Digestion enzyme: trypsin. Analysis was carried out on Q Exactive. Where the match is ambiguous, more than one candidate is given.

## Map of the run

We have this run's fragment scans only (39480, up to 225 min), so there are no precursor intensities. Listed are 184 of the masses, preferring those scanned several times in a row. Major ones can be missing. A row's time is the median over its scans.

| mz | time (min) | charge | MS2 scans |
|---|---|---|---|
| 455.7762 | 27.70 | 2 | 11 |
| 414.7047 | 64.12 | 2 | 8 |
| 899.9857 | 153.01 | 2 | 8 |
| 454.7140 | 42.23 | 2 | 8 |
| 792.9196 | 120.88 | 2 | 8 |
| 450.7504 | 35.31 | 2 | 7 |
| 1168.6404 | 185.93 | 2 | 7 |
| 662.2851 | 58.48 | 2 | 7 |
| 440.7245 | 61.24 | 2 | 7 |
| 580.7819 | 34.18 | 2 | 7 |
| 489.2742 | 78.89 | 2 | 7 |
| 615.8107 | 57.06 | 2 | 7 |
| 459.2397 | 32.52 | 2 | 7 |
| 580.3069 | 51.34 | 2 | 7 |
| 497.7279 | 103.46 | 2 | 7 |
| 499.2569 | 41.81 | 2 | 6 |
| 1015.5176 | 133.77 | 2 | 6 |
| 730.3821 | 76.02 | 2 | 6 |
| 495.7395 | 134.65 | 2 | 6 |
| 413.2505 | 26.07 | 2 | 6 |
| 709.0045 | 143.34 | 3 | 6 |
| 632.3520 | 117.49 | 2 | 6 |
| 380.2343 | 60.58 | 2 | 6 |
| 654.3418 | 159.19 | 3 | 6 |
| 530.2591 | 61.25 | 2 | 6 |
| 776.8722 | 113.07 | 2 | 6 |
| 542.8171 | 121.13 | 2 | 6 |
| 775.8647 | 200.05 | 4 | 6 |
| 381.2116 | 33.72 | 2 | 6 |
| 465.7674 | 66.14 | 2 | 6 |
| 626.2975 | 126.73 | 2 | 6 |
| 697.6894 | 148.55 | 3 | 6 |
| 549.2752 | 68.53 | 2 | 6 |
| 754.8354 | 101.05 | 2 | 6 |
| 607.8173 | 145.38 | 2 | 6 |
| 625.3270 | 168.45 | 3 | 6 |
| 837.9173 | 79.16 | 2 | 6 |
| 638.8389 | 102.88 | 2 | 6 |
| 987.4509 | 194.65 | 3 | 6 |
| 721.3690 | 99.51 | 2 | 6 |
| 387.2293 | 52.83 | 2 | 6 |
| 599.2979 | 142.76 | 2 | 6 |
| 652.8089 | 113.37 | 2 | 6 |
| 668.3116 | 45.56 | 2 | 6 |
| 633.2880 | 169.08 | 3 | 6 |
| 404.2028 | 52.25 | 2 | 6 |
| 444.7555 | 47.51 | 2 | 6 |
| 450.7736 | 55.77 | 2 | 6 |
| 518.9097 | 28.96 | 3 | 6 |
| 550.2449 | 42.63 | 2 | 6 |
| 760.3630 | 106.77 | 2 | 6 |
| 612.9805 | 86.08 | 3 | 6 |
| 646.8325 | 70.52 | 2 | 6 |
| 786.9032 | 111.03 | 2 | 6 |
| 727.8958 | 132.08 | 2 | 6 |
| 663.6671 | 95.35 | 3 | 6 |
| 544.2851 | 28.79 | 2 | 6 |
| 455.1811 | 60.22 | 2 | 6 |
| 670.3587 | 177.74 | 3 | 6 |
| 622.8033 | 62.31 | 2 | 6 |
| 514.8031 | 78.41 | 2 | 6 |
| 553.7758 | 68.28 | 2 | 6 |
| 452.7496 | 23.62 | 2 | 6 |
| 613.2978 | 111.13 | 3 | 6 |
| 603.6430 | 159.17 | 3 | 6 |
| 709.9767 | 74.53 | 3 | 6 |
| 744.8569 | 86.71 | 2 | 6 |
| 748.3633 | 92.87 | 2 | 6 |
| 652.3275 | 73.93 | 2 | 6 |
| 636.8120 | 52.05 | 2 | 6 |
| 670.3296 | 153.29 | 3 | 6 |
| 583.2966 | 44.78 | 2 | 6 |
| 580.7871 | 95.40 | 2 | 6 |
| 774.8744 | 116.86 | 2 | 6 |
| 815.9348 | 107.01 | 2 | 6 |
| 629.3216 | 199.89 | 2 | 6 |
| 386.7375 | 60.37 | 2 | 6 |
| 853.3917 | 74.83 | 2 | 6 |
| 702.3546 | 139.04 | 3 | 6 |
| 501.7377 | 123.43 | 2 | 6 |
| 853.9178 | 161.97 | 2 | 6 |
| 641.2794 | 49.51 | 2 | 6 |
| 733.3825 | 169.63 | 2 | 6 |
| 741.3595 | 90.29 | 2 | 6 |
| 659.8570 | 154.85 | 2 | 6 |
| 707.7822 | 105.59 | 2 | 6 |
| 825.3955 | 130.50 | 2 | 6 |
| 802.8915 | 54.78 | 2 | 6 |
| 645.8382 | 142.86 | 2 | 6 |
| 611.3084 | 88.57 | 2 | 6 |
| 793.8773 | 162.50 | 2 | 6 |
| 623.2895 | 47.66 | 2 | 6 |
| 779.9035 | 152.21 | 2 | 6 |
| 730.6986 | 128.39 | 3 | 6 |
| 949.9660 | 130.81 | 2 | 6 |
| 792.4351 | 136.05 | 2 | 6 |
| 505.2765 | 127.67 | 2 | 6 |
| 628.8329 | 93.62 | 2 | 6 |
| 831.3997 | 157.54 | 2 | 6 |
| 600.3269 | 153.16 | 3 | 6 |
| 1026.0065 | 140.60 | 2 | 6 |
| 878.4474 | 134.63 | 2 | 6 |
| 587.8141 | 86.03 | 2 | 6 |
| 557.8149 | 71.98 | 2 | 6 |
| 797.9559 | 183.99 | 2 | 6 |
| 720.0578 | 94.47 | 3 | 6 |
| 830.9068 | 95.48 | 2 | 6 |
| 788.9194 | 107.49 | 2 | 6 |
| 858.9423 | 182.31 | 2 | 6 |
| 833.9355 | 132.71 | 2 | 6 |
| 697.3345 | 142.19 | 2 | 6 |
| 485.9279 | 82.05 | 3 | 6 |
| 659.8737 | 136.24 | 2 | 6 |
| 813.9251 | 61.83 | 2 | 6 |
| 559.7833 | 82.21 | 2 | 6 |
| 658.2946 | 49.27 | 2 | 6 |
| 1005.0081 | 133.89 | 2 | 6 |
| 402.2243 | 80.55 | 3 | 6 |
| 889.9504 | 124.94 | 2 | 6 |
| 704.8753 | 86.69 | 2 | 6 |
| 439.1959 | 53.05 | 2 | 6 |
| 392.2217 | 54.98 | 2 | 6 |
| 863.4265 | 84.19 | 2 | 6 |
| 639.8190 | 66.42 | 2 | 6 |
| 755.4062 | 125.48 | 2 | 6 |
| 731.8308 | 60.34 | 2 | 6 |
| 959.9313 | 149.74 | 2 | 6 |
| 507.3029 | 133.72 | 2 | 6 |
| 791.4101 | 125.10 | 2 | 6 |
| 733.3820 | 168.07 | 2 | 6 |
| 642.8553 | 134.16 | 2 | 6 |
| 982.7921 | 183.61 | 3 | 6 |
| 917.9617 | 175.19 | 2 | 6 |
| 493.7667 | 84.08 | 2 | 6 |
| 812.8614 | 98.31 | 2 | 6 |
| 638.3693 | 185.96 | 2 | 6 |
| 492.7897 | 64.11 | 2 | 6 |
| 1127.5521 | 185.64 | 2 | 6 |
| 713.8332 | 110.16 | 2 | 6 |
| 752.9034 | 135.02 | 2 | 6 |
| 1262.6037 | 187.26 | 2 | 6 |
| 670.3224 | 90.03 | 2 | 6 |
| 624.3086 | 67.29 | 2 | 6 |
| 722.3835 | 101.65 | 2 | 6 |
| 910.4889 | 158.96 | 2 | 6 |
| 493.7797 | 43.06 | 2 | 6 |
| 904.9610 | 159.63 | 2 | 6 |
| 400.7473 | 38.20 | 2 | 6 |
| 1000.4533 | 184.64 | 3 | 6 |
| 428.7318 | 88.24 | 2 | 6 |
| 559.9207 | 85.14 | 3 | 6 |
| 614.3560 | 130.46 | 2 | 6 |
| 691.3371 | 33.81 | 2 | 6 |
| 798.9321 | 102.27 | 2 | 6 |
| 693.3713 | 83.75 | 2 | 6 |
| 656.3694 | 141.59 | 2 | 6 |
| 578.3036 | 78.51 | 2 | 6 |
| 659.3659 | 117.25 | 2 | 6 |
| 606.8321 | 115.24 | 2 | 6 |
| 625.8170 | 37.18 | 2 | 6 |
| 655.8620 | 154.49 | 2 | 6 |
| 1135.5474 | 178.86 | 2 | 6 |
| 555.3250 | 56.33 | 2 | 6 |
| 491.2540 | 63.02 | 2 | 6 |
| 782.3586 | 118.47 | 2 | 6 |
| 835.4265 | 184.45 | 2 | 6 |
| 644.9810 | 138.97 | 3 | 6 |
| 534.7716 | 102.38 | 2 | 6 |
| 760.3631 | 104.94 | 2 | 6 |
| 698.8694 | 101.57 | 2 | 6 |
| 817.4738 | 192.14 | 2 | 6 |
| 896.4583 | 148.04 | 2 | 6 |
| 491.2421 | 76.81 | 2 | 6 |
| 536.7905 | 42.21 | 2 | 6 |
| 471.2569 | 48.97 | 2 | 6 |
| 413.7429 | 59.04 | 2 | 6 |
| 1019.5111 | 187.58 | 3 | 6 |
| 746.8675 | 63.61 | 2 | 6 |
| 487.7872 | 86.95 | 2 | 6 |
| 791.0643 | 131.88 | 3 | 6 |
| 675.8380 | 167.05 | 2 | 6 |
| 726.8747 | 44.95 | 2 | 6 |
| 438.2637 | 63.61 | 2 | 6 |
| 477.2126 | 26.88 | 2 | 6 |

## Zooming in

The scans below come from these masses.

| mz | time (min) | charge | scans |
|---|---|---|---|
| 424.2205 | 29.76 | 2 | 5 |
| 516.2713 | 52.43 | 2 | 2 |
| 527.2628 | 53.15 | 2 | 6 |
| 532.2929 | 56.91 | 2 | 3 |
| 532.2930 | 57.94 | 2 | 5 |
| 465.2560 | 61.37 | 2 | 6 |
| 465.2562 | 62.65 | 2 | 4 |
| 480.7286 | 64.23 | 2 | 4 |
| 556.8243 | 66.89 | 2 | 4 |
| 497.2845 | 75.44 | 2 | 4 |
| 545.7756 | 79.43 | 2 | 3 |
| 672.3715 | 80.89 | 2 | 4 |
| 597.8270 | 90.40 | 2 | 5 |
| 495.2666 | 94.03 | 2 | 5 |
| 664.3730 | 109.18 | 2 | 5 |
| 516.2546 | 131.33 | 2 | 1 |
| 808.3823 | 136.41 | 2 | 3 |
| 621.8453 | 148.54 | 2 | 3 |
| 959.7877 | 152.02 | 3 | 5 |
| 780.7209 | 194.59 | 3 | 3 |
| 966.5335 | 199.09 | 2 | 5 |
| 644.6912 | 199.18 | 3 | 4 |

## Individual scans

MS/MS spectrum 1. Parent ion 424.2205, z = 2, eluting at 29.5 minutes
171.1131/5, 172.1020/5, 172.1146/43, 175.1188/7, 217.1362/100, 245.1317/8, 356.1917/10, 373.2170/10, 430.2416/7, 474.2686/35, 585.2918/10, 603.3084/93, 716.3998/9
Top hit: MIEALDR
ID confidence: almost certain, 98%
Ion assignments:
175.1188: y1
474.2686: y4
603.3084: y5
716.3998: y6
245.1317: b2
585.2918: y5-H2O
217.1362: a2

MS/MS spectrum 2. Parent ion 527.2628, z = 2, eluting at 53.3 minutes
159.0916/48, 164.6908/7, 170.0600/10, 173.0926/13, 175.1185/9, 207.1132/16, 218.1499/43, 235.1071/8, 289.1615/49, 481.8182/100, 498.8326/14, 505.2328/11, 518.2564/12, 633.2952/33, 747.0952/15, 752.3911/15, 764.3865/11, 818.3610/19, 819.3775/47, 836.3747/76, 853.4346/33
Top hit: EATGLGLGDAK with a sodium ion in place of a proton (+21.982 Da); the site is not settled
ID confidence: about even, 40%
Ion assignments:
218.1499: y2
752.3911: y8
853.4346: y9
836.3747: b9
818.3610: b9-H2O
173.0926: a2
518.2564: precursor-H2O++

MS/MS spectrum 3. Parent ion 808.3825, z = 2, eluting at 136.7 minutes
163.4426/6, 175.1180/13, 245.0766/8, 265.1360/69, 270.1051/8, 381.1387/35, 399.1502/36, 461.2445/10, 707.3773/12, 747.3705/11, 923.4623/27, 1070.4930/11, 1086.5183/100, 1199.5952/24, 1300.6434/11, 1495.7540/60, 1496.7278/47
Top hit: EDATIYSEVFATNR
ID confidence: almost certain, 99%
Ion assignments:
175.1180: y1
461.2445: y4
707.3773: y6
923.4623: y8
1086.5183: y9
1199.5952: y10
1300.6434: y11
245.0766: b2
399.1502: b4-H2O

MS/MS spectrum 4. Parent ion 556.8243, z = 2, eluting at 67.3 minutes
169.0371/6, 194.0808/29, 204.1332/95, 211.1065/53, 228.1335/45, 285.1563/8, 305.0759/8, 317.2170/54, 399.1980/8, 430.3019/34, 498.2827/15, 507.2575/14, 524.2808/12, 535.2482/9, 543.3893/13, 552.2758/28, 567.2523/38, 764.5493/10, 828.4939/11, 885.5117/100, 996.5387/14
Top hit: VQGNGNLLIGK
ID confidence: almost certain, 99%
Ion assignments:
204.1332: y2
317.2170: y3
430.3019: y4
543.3893: y5
828.4939: y8
885.5117: y9
228.1335: b2
285.1563: b3
399.1980: b4
996.5387: y10-NH3
211.1065: b2-NH3

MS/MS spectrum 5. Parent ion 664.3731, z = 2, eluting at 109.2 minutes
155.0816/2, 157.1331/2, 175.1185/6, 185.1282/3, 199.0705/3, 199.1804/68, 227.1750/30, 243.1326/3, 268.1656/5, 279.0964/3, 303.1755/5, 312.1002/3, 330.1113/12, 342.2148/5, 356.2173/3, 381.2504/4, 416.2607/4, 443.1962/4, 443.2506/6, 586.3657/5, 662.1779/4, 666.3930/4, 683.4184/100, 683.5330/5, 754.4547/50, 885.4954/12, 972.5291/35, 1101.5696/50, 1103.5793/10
Top hit: LIESMAPGIIQR
ID confidence: almost certain, 99%
Ion assignments:
175.1185: y1
303.1755: y2
416.2607: y3
586.3657: y5
683.4184: y6
342.2148: y6++
754.4547: y7
885.4954: y8
972.5291: y9
1101.5696: y10
227.1750: b2
356.2173: b3
443.2506: b4
666.3930: y6-NH3
199.1804: a2
155.0816: internal PG
243.1326: internal IE
268.1656: internal PGI
381.2504: internal PGII

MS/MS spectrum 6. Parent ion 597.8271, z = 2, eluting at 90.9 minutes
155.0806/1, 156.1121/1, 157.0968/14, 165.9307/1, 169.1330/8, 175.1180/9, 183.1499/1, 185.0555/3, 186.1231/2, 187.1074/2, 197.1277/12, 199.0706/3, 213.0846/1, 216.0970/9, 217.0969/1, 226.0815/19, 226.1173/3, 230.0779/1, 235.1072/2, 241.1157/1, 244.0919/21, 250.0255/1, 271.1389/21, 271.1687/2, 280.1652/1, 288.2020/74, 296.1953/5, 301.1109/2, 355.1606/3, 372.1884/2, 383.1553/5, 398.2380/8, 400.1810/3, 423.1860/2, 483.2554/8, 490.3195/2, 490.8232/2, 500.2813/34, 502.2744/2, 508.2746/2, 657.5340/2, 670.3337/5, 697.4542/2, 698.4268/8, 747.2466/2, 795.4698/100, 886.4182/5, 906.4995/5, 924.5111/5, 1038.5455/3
Top hit: GVNEPVVPDIR
ID confidence: almost certain, 99%
Ion assignments:
175.1180: y1
288.2020: y2
500.2813: y4
795.4698: y7
398.2380: y7++
924.5111: y8
1038.5455: y9
157.0968: b2
271.1389: b3
400.1810: b4
483.2554: y4-NH3
906.4995: y8-H2O
383.1553: b4-NH3
372.1884: a4
169.1330: internal PV-CO
197.1277: internal PV
213.0846: internal PD
216.0970: internal NE-CO
226.0815: internal NE-H2O
244.0919: internal NE
296.1953: internal PVV
508.2746: internal PVVPD

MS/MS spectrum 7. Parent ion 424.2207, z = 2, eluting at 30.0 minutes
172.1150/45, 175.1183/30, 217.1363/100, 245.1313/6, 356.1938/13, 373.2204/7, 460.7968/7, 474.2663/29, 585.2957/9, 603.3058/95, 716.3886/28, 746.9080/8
The same precursor as scan 1. The peaks in common include that scan's b2, y1, y4, y5 and y6.
Top hit: MIEALDR
ID confidence: almost certain, 99%
Ion assignments:
175.1183: y1
474.2663: y4
603.3058: y5
716.3886: y6
245.1313: b2
585.2957: y5-H2O
217.1363: a2

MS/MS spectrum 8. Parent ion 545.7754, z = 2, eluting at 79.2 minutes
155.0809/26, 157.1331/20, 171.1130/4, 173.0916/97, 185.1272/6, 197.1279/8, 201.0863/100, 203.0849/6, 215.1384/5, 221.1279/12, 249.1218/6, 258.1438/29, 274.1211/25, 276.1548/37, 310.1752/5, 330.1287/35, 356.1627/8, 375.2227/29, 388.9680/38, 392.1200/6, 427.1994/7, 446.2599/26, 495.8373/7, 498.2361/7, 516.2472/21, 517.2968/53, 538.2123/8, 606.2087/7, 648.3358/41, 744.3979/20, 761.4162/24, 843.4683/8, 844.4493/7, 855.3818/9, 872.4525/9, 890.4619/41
Top hit: AEELMAAVEK
ID confidence: almost certain, 99%
Ion assignments:
276.1548: y2
375.2227: y3
446.2599: y4
517.2968: y5
648.3358: y6
761.4162: y7
890.4619: y8
201.0863: b2
330.1287: b3
258.1438: y2-H2O
744.3979: y7-NH3
872.4525: y8-H2O
173.0916: a2
171.1130: internal AV
203.0849: internal MA
274.1211: internal MAA

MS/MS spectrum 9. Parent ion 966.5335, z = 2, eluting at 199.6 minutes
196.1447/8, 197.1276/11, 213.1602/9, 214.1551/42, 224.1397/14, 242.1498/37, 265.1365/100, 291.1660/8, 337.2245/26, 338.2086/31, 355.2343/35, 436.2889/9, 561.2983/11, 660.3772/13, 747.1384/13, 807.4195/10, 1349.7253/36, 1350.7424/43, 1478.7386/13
Top hit: QILVEPVFAQFVQAASGK
ID confidence: highly likely, 90%
Ion assignments:
291.1660: y3
561.2983: y6
1349.7253: y13
242.1498: b2
355.2343: b3
224.1397: b2-H2O
337.2245: b3-H2O
338.2086: b3-NH3
436.2889: b4-H2O
214.1551: a2
197.1276: internal PV
213.1602: internal LV

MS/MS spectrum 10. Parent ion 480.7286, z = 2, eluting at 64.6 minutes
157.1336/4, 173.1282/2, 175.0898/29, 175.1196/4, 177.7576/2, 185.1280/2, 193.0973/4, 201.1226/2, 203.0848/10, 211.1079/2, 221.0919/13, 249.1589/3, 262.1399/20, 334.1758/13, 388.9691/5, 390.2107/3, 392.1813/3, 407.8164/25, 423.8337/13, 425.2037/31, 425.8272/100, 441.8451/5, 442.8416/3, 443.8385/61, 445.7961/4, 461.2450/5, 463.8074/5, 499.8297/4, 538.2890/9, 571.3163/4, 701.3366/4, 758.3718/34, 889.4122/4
Top hit: AMGYIYDK
ID confidence: almost certain, 99%
Ion assignments:
262.1399: y2
425.2037: y3
538.2890: y4
758.3718: y6
889.4122: y7
203.0848: b2
175.0898: a2
334.1758: internal GYI
392.1813: internal IYD

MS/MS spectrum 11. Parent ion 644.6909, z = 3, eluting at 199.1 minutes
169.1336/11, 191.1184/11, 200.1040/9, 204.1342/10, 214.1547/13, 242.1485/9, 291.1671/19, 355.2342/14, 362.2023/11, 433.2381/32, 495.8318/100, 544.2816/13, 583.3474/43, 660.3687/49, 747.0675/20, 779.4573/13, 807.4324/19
Same neutral mass as scan 9, at another charge. Recurring here: that scan's b2, b3 and y3.
Top hit: QILVEPVFAQFVQAASGK
ID confidence: almost certain, 99%
Ion assignments:
204.1342: y2
291.1671: y3
362.2023: y4
433.2381: y5
660.3687: y7
807.4324: y8
242.1485: b2
355.2342: b3
583.3474: b5
779.4573: b7
544.2816: y6-NH3
214.1547: a2
200.1040: internal AQ

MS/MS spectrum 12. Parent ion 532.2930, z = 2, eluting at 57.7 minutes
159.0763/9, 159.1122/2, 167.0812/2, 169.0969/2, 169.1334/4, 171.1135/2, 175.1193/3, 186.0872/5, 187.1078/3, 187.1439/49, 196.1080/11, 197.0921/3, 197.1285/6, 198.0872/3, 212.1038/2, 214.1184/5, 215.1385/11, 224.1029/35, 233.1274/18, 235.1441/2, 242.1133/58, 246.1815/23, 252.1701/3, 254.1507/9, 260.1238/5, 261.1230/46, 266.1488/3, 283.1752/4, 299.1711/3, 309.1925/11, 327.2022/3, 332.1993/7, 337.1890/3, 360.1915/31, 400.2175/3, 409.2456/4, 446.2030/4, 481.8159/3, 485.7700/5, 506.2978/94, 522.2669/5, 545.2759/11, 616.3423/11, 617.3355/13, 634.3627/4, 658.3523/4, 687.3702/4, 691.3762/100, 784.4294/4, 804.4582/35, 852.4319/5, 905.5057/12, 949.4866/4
Top hit: GTTLGQPYVK
ID confidence: almost certain, 99%
Ion assignments:
246.1815: y2
409.2456: y3
506.2978: y4
634.3627: y5
691.3762: y6
804.4582: y7
905.5057: y8
159.0763: b2
260.1238: b3
617.3355: y5-NH3
242.1133: b3-H2O
171.1135: internal LG
186.0872: internal GQ
187.1439: internal TL-CO
197.1285: internal TL-H2O
215.1385: internal TL
233.1274: internal PY-CO
261.1230: internal PY
299.1711: internal LGQ
360.1915: internal PYV
400.2175: internal TLGQ
446.2030: internal GQPY

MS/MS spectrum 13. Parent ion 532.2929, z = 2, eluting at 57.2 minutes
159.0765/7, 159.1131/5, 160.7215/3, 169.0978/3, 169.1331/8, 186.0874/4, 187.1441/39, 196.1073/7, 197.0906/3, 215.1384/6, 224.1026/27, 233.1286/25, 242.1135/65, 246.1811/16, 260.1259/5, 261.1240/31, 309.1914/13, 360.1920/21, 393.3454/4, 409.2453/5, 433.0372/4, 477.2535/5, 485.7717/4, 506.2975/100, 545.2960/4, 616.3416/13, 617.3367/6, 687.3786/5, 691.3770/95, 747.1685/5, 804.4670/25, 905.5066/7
Same precursor as scan 12. The peaks in common include that scan's b2, b3, y2, y3, y4, y6, y7 and y8.
Top hit: GTTLGQPYVK
ID confidence: almost certain, 99%
Ion assignments:
246.1811: y2
409.2453: y3
506.2975: y4
691.3770: y6
804.4670: y7
905.5066: y8
159.0765: b2
260.1259: b3
242.1135: b3-H2O
186.0874: internal GQ
187.1441: internal TL-CO
215.1384: internal TL
233.1286: internal PY-CO
261.1240: internal PY
360.1920: internal PYV

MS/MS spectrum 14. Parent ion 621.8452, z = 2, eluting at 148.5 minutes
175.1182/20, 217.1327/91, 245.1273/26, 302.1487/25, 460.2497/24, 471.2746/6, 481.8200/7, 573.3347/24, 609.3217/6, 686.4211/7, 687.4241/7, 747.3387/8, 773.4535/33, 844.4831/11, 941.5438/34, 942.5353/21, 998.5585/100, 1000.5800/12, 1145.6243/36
Top hit: PFGPASLLGVER
ID confidence: almost certain, 99%
Ion assignments:
175.1182: y1
460.2497: y4
573.3347: y5
686.4211: y6
773.4535: y7
844.4831: y8
941.5438: y9
471.2746: y9++
998.5585: y10
1145.6243: y11
245.1273: b2
302.1487: b3
217.1327: a2

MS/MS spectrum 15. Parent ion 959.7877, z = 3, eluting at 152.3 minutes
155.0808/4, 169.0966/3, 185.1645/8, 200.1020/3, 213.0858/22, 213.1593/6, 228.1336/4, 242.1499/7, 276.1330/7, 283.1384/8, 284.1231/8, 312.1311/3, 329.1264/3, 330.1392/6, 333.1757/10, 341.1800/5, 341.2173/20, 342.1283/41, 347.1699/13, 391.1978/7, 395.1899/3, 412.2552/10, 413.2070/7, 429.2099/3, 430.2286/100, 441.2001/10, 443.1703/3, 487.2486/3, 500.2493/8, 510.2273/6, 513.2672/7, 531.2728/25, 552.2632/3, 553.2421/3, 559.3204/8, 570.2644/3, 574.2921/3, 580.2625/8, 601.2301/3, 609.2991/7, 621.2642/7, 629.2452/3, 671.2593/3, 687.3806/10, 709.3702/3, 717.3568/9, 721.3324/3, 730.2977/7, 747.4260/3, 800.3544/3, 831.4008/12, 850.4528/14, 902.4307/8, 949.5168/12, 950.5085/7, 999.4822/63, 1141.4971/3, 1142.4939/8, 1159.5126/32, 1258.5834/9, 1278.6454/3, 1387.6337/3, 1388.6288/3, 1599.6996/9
Top hit: VLQAFQYVQSNPDEVC[Carbamidomethyl]PANWTPGEK
ID confidence: almost certain, 99%
Ion assignments:
333.1757: y3
430.2286: y4
531.2728: y5
717.3568: y6
831.4008: y7
902.4307: y8
999.4822: y9
500.2493: y9++
1159.5126: y10
580.2625: y10++
1258.5834: y11
1387.6337: y12
1599.6996: y14
800.3544: y14++
213.1593: b2
341.2173: b3
412.2552: b4
559.3204: b5
687.3806: b6
850.4528: b7
949.5168: b8
1278.6454: b11
413.2070: y4-NH3
513.2672: y5-H2O
1141.4971: y10-H2O
1142.4939: y10-NH3
185.1645: a2
155.0808: internal PG
169.0966: internal PA
200.1020: internal QA
213.0858: internal PD
228.1336: internal VQ
242.1499: internal LQ
276.1330: internal FQ
283.1384: internal PAN
284.1231: internal PGE
312.1311: internal QSN-H2O
329.1264: internal C[Carbamidomethyl]PA
330.1392: internal QSN
342.1283: internal PDE
347.1699: internal QAF
391.1978: internal QYV
429.2099: internal VQSN
441.2001: internal PDEV
443.1703: internal C[Carbamidomethyl]PAN
570.2644: internal PANWT
601.2301: internal PDEVC[Carbamidomethyl]
1388.6288: y12 iso1

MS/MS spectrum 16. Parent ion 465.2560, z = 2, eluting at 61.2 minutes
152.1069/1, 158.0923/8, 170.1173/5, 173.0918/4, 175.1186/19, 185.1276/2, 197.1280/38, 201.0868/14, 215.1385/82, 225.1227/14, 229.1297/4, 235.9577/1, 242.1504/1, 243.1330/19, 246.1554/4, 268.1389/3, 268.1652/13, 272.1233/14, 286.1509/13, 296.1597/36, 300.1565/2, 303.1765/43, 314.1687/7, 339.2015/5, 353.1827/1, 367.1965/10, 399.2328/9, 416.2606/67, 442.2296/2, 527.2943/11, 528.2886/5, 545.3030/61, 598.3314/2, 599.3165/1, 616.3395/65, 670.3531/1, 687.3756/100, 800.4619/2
Top hit: AIEAGIEAR
ID confidence: more likely than not, 70%
Other possibilities: LEAQLEAR (less likely, 15%)
More than one sequence is compatible with the scan.
Ion assignments for the leading candidate:
175.1186: y1
246.1554: y2
545.3030: y5
616.3395: y6
185.1276: b2
314.1687: b3
442.2296: b5
158.0923: y1-NH3
229.1297: y2-NH3
527.2943: y5-H2O
598.3314: y6-H2O
599.3165: y6-NH3
300.1565: y6-NH3++
296.1597: b3-H2O
367.1965: b4-H2O
242.1504: internal AGI

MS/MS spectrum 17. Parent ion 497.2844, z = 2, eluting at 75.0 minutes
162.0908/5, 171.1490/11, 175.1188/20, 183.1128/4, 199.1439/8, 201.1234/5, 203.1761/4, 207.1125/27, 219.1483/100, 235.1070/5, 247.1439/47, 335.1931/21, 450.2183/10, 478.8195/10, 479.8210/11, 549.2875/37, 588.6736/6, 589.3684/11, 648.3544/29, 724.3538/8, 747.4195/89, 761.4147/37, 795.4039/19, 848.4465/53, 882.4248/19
Top hit: FVVVVDSTK
ID confidence: almost certain, 99%
Ion assignments:
335.1931: y3
450.2183: y4
549.2875: y5
648.3544: y6
747.4195: y7
247.1439: b2
219.1483: a2
171.1490: internal VV-CO
199.1439: internal VV

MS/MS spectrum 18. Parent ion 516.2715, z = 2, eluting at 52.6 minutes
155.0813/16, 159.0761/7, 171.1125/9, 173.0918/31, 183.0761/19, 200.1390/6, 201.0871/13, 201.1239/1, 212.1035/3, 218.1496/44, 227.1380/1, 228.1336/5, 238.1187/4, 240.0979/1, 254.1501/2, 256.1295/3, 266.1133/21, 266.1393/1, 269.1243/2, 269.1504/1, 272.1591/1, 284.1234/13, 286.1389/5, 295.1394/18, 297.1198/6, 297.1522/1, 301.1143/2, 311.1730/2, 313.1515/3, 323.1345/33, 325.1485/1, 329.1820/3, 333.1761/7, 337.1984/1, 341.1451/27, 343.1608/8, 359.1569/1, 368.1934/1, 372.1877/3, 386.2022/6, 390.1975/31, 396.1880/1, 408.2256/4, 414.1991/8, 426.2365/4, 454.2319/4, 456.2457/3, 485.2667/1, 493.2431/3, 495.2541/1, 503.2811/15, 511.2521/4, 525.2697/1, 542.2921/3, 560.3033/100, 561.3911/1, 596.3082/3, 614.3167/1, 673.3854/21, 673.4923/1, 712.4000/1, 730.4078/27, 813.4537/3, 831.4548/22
Top hit: EATGLGLGDAK
ID confidence: almost certain, 99%
Ion assignments:
218.1496: y2
333.1761: y3
390.1975: y4
503.2811: y5
560.3033: y6
673.3854: y7
337.1984: y7++
730.4078: y8
831.4548: y9
201.0871: b2
359.1569: b4
200.1390: y2-H2O
201.1239: y2-NH3
372.1877: y4-H2O
485.2667: y5-H2O
542.2921: y6-H2O
712.4000: y8-H2O
183.0761: b2-H2O
284.1234: b3-H2O
341.1451: b4-H2O
454.2319: b5-H2O
511.2521: b6-H2O
173.0918: a2
159.0761: internal TG
171.1125: internal GL
228.1336: internal GLG
254.1501: internal TGL-H2O
272.1591: internal TGL
286.1389: internal LGD
329.1820: internal TGLG
343.1608: internal GLGD

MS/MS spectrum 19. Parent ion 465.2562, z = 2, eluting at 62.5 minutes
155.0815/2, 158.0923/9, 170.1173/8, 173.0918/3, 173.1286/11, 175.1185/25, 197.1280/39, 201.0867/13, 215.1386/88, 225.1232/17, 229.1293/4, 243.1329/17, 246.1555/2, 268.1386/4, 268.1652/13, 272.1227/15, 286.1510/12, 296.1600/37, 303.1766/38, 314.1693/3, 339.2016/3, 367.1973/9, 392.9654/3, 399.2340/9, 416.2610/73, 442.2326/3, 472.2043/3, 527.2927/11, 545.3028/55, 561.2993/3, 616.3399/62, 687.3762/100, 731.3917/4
Top hit: DGVIELQR
ID confidence: highly likely, 90%
Ion assignments:
175.1185: y1
303.1766: y2
416.2610: y3
545.3028: y4
272.1227: b3
158.0923: y1-NH3
286.1510: y2-NH3
399.2340: y3-NH3
527.2927: y4-H2O
367.1973: b4-H2O

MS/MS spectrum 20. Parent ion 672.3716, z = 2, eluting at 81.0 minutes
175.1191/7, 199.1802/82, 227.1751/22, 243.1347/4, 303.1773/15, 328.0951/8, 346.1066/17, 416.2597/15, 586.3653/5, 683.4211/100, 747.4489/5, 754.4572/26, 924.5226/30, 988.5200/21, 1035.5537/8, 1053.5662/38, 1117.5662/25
Against scan 5, this peptide measures about 16.00 Da heavier. Shared peaks include that scan's b2, y1, y2, y3, y5, y6 and y7. Moved by the same mass: that scan's y9 to 988.5200, y10 to 1117.5662.
Top hit: LIESM[Oxidation]APGIIQR
ID confidence: almost certain, 99%
Ion assignments:
175.1191: y1
303.1773: y2
416.2597: y3
586.3653: y5
683.4211: y6
754.4572: y7
988.5200: y9
1117.5662: y10
227.1751: b2
924.5226: y9-CH4SO
1053.5662: y10-CH4SO
199.1802: a2
243.1347: internal IE

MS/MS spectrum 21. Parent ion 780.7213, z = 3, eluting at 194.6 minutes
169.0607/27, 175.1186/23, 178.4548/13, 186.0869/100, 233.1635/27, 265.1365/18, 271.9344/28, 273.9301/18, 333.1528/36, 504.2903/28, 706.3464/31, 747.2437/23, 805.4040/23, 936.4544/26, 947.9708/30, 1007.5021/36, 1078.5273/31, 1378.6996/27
Top hit: GQFISTSEIDALAAMVSDSNKR
ID confidence: highly likely, 90%
Ion assignments:
175.1186: y1
504.2903: y4
706.3464: y6
805.4040: y7
936.4544: y8
1007.5021: y9
1078.5273: y10
947.9708: y18++
186.0869: b2
333.1528: b3
169.0607: b2-NH3

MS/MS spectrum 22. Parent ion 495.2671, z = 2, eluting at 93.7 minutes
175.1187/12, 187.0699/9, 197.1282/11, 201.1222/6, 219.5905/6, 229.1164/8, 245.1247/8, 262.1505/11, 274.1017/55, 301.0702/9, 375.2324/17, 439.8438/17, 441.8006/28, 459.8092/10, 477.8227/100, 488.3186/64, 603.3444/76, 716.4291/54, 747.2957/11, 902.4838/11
Top hit: SGEIDLLSR
ID confidence: almost certain, 99%
Ion assignments:
175.1187: y1
262.1505: y2
375.2324: y3
488.3186: y4
603.3444: y5
716.4291: y6
902.4838: y8
274.1017: b3
245.1247: y2-NH3
187.0699: internal GE
201.1222: internal LS
229.1164: internal ID

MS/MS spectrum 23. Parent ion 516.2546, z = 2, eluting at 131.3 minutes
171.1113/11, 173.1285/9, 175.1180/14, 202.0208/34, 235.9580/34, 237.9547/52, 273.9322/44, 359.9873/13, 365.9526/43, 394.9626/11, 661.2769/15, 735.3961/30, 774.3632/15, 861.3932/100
Top hit: GISLEQIYS plus a sodium ion in place of a proton (+21.982 Da), site not determined
ID confidence: about even, 40%
Ion assignments:
661.2769: y5
774.3632: y6
861.3932: y7
171.1113: b2

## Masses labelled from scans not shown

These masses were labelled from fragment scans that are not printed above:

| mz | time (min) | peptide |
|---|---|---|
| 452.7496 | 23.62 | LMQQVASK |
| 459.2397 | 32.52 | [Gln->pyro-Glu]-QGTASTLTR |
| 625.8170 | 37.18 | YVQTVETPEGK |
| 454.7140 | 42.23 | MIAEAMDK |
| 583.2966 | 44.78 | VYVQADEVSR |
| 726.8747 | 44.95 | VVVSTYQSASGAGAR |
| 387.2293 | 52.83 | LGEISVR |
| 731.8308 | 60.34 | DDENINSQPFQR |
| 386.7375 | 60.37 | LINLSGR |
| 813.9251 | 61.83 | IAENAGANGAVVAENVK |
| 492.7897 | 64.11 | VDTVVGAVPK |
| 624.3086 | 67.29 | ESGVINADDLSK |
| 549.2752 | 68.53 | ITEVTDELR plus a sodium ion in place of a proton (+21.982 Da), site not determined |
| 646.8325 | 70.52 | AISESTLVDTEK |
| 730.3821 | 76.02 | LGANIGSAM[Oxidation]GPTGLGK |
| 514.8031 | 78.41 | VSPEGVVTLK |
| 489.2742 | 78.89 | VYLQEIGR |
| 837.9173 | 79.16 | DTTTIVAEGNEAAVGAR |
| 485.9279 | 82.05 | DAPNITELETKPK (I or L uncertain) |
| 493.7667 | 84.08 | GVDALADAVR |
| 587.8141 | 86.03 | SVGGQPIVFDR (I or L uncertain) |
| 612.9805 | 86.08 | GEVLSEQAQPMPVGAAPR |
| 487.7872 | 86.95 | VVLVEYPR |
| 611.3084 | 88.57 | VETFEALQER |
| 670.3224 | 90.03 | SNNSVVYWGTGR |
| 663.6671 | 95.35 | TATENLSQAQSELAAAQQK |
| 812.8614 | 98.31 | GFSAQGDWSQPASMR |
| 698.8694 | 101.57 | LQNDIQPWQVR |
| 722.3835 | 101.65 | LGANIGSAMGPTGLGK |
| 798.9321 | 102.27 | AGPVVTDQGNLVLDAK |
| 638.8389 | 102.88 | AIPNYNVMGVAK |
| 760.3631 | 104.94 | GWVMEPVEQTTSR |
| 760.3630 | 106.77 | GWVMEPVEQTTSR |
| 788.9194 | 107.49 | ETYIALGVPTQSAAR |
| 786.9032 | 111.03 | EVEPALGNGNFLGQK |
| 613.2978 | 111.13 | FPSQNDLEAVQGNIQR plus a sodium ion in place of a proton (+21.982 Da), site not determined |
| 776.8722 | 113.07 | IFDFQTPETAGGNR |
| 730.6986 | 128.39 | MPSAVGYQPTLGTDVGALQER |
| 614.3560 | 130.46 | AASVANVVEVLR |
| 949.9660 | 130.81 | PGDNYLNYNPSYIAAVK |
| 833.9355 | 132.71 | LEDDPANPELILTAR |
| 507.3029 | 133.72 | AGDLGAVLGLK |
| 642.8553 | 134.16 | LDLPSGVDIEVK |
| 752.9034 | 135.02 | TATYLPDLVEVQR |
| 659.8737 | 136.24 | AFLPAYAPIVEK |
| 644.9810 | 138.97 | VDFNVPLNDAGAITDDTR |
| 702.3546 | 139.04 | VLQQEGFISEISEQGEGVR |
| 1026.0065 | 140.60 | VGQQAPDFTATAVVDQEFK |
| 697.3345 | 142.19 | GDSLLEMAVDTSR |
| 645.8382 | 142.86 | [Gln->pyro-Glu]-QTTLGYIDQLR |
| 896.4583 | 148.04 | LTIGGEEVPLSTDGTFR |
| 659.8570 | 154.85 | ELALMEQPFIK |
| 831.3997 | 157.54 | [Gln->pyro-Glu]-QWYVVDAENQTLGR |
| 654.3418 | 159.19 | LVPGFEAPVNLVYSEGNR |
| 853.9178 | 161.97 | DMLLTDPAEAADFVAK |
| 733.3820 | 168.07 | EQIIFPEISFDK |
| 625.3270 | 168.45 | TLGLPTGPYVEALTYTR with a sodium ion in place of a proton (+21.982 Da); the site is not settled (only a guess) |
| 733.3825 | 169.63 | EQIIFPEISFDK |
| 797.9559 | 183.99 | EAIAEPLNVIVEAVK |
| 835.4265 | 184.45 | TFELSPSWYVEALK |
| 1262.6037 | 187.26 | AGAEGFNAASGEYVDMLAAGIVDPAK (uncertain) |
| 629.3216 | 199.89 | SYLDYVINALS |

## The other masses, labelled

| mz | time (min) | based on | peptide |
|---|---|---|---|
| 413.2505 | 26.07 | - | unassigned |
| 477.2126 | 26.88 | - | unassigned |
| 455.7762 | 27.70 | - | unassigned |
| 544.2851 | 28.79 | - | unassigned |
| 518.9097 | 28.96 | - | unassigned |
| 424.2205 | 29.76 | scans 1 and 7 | MIEALDR |
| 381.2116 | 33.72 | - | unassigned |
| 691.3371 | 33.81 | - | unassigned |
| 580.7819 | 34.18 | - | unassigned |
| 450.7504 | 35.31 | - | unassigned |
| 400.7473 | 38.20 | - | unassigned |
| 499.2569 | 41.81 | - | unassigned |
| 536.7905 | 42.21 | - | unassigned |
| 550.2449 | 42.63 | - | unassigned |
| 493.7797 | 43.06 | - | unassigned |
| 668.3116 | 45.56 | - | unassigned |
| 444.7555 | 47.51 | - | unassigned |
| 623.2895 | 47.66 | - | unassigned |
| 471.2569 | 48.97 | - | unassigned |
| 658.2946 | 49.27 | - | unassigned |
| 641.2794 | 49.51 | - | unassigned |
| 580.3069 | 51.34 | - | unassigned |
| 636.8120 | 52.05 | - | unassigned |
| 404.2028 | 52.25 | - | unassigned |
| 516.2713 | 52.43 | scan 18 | EATGLGLGDAK |
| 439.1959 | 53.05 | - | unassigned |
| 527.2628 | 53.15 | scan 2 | EATGLGLGDAK plus a sodium ion in place of a proton (+21.982 Da), site not determined (only a guess) |
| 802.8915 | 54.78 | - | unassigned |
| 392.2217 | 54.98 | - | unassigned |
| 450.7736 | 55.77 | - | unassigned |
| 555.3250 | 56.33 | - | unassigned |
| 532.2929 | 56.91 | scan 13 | GTTLGQPYVK |
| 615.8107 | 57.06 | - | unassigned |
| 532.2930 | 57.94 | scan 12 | GTTLGQPYVK |
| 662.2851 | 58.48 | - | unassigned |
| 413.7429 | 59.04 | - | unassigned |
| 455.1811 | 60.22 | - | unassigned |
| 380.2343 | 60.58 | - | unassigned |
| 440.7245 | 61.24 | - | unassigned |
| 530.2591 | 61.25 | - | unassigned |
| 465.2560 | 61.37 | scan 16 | AIEAGIEAR (uncertain) |
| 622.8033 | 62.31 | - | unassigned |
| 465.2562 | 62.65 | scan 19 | DGVIELQR |
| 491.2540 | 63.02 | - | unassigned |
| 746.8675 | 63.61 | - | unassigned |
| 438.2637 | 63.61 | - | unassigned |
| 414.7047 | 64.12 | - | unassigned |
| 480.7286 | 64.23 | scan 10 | AMGYIYDK |
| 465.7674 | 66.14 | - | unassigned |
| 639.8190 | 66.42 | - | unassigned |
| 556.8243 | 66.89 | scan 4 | VQGNGNLLIGK |
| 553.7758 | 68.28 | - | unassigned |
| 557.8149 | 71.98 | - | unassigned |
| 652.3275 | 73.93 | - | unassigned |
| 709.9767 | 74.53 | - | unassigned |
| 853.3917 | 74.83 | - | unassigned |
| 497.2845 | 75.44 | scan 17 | FVVVVDSTK |
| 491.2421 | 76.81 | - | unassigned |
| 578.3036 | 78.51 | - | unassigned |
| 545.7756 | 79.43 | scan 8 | AEELMAAVEK |
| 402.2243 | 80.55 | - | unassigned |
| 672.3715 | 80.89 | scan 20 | LIESM[Oxidation]APGIIQR |
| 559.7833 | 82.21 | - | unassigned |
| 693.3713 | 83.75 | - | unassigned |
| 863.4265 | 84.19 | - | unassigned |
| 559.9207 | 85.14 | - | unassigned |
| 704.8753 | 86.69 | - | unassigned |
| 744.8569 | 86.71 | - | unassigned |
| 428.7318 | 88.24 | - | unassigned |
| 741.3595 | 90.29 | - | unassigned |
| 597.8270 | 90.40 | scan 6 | GVNEPVVPDIR |
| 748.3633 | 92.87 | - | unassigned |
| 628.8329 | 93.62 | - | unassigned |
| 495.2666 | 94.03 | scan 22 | SGEIDLLSR |
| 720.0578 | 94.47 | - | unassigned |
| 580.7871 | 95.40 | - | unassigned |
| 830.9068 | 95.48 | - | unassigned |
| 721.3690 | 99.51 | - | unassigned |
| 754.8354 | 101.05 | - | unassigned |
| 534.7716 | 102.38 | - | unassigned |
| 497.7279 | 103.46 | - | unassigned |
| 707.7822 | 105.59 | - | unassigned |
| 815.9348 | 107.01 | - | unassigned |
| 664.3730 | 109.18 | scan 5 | LIESMAPGIIQR |
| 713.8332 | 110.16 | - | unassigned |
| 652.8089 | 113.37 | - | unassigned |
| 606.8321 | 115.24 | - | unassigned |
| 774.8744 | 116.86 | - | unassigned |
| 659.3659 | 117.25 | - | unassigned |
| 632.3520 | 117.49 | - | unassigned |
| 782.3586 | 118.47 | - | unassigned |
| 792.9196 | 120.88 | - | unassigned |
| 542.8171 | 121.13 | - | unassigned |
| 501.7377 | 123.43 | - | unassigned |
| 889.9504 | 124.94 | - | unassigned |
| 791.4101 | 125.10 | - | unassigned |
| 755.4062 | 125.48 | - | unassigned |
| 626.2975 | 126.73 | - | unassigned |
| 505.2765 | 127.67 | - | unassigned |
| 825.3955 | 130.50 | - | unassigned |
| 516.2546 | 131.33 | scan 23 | GISLEQIYS and a sodium ion in place of a proton (+21.982 Da), position not fixed by the fragments (only a guess) |
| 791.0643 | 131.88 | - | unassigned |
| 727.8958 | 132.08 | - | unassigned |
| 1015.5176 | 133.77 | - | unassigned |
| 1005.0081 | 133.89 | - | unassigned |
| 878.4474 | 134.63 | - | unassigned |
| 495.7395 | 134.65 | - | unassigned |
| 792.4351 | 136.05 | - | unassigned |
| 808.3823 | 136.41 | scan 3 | EDATIYSEVFATNR |
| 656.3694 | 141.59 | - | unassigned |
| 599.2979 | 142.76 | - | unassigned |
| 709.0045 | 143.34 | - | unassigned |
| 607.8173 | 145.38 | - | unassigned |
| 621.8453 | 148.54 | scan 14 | PFGPASLLGVER |
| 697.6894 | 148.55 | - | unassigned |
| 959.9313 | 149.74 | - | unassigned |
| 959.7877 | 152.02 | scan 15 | VLQAFQYVQSNPDEVC[Carbamidomethyl]PANWTPGEK |
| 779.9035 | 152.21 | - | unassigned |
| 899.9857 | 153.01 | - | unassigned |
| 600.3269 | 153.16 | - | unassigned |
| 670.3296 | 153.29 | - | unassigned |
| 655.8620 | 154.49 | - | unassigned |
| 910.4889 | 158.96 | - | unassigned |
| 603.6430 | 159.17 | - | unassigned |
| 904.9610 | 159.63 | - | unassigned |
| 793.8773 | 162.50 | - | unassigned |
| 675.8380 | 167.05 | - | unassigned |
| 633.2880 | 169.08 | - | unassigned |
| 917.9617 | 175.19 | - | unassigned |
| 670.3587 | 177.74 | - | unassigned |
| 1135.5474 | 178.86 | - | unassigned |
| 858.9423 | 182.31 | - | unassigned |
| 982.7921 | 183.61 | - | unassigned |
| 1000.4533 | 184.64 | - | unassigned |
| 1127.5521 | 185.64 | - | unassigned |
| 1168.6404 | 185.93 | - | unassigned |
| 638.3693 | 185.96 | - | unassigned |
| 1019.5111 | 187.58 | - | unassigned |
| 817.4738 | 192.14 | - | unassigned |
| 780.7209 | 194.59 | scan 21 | GQFISTSEIDALAAMVSDSNKR |
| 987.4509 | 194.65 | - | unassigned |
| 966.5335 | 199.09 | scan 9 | QILVEPVFAQFVQAASGK |
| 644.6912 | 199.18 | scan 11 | QILVEPVFAQFVQAASGK |
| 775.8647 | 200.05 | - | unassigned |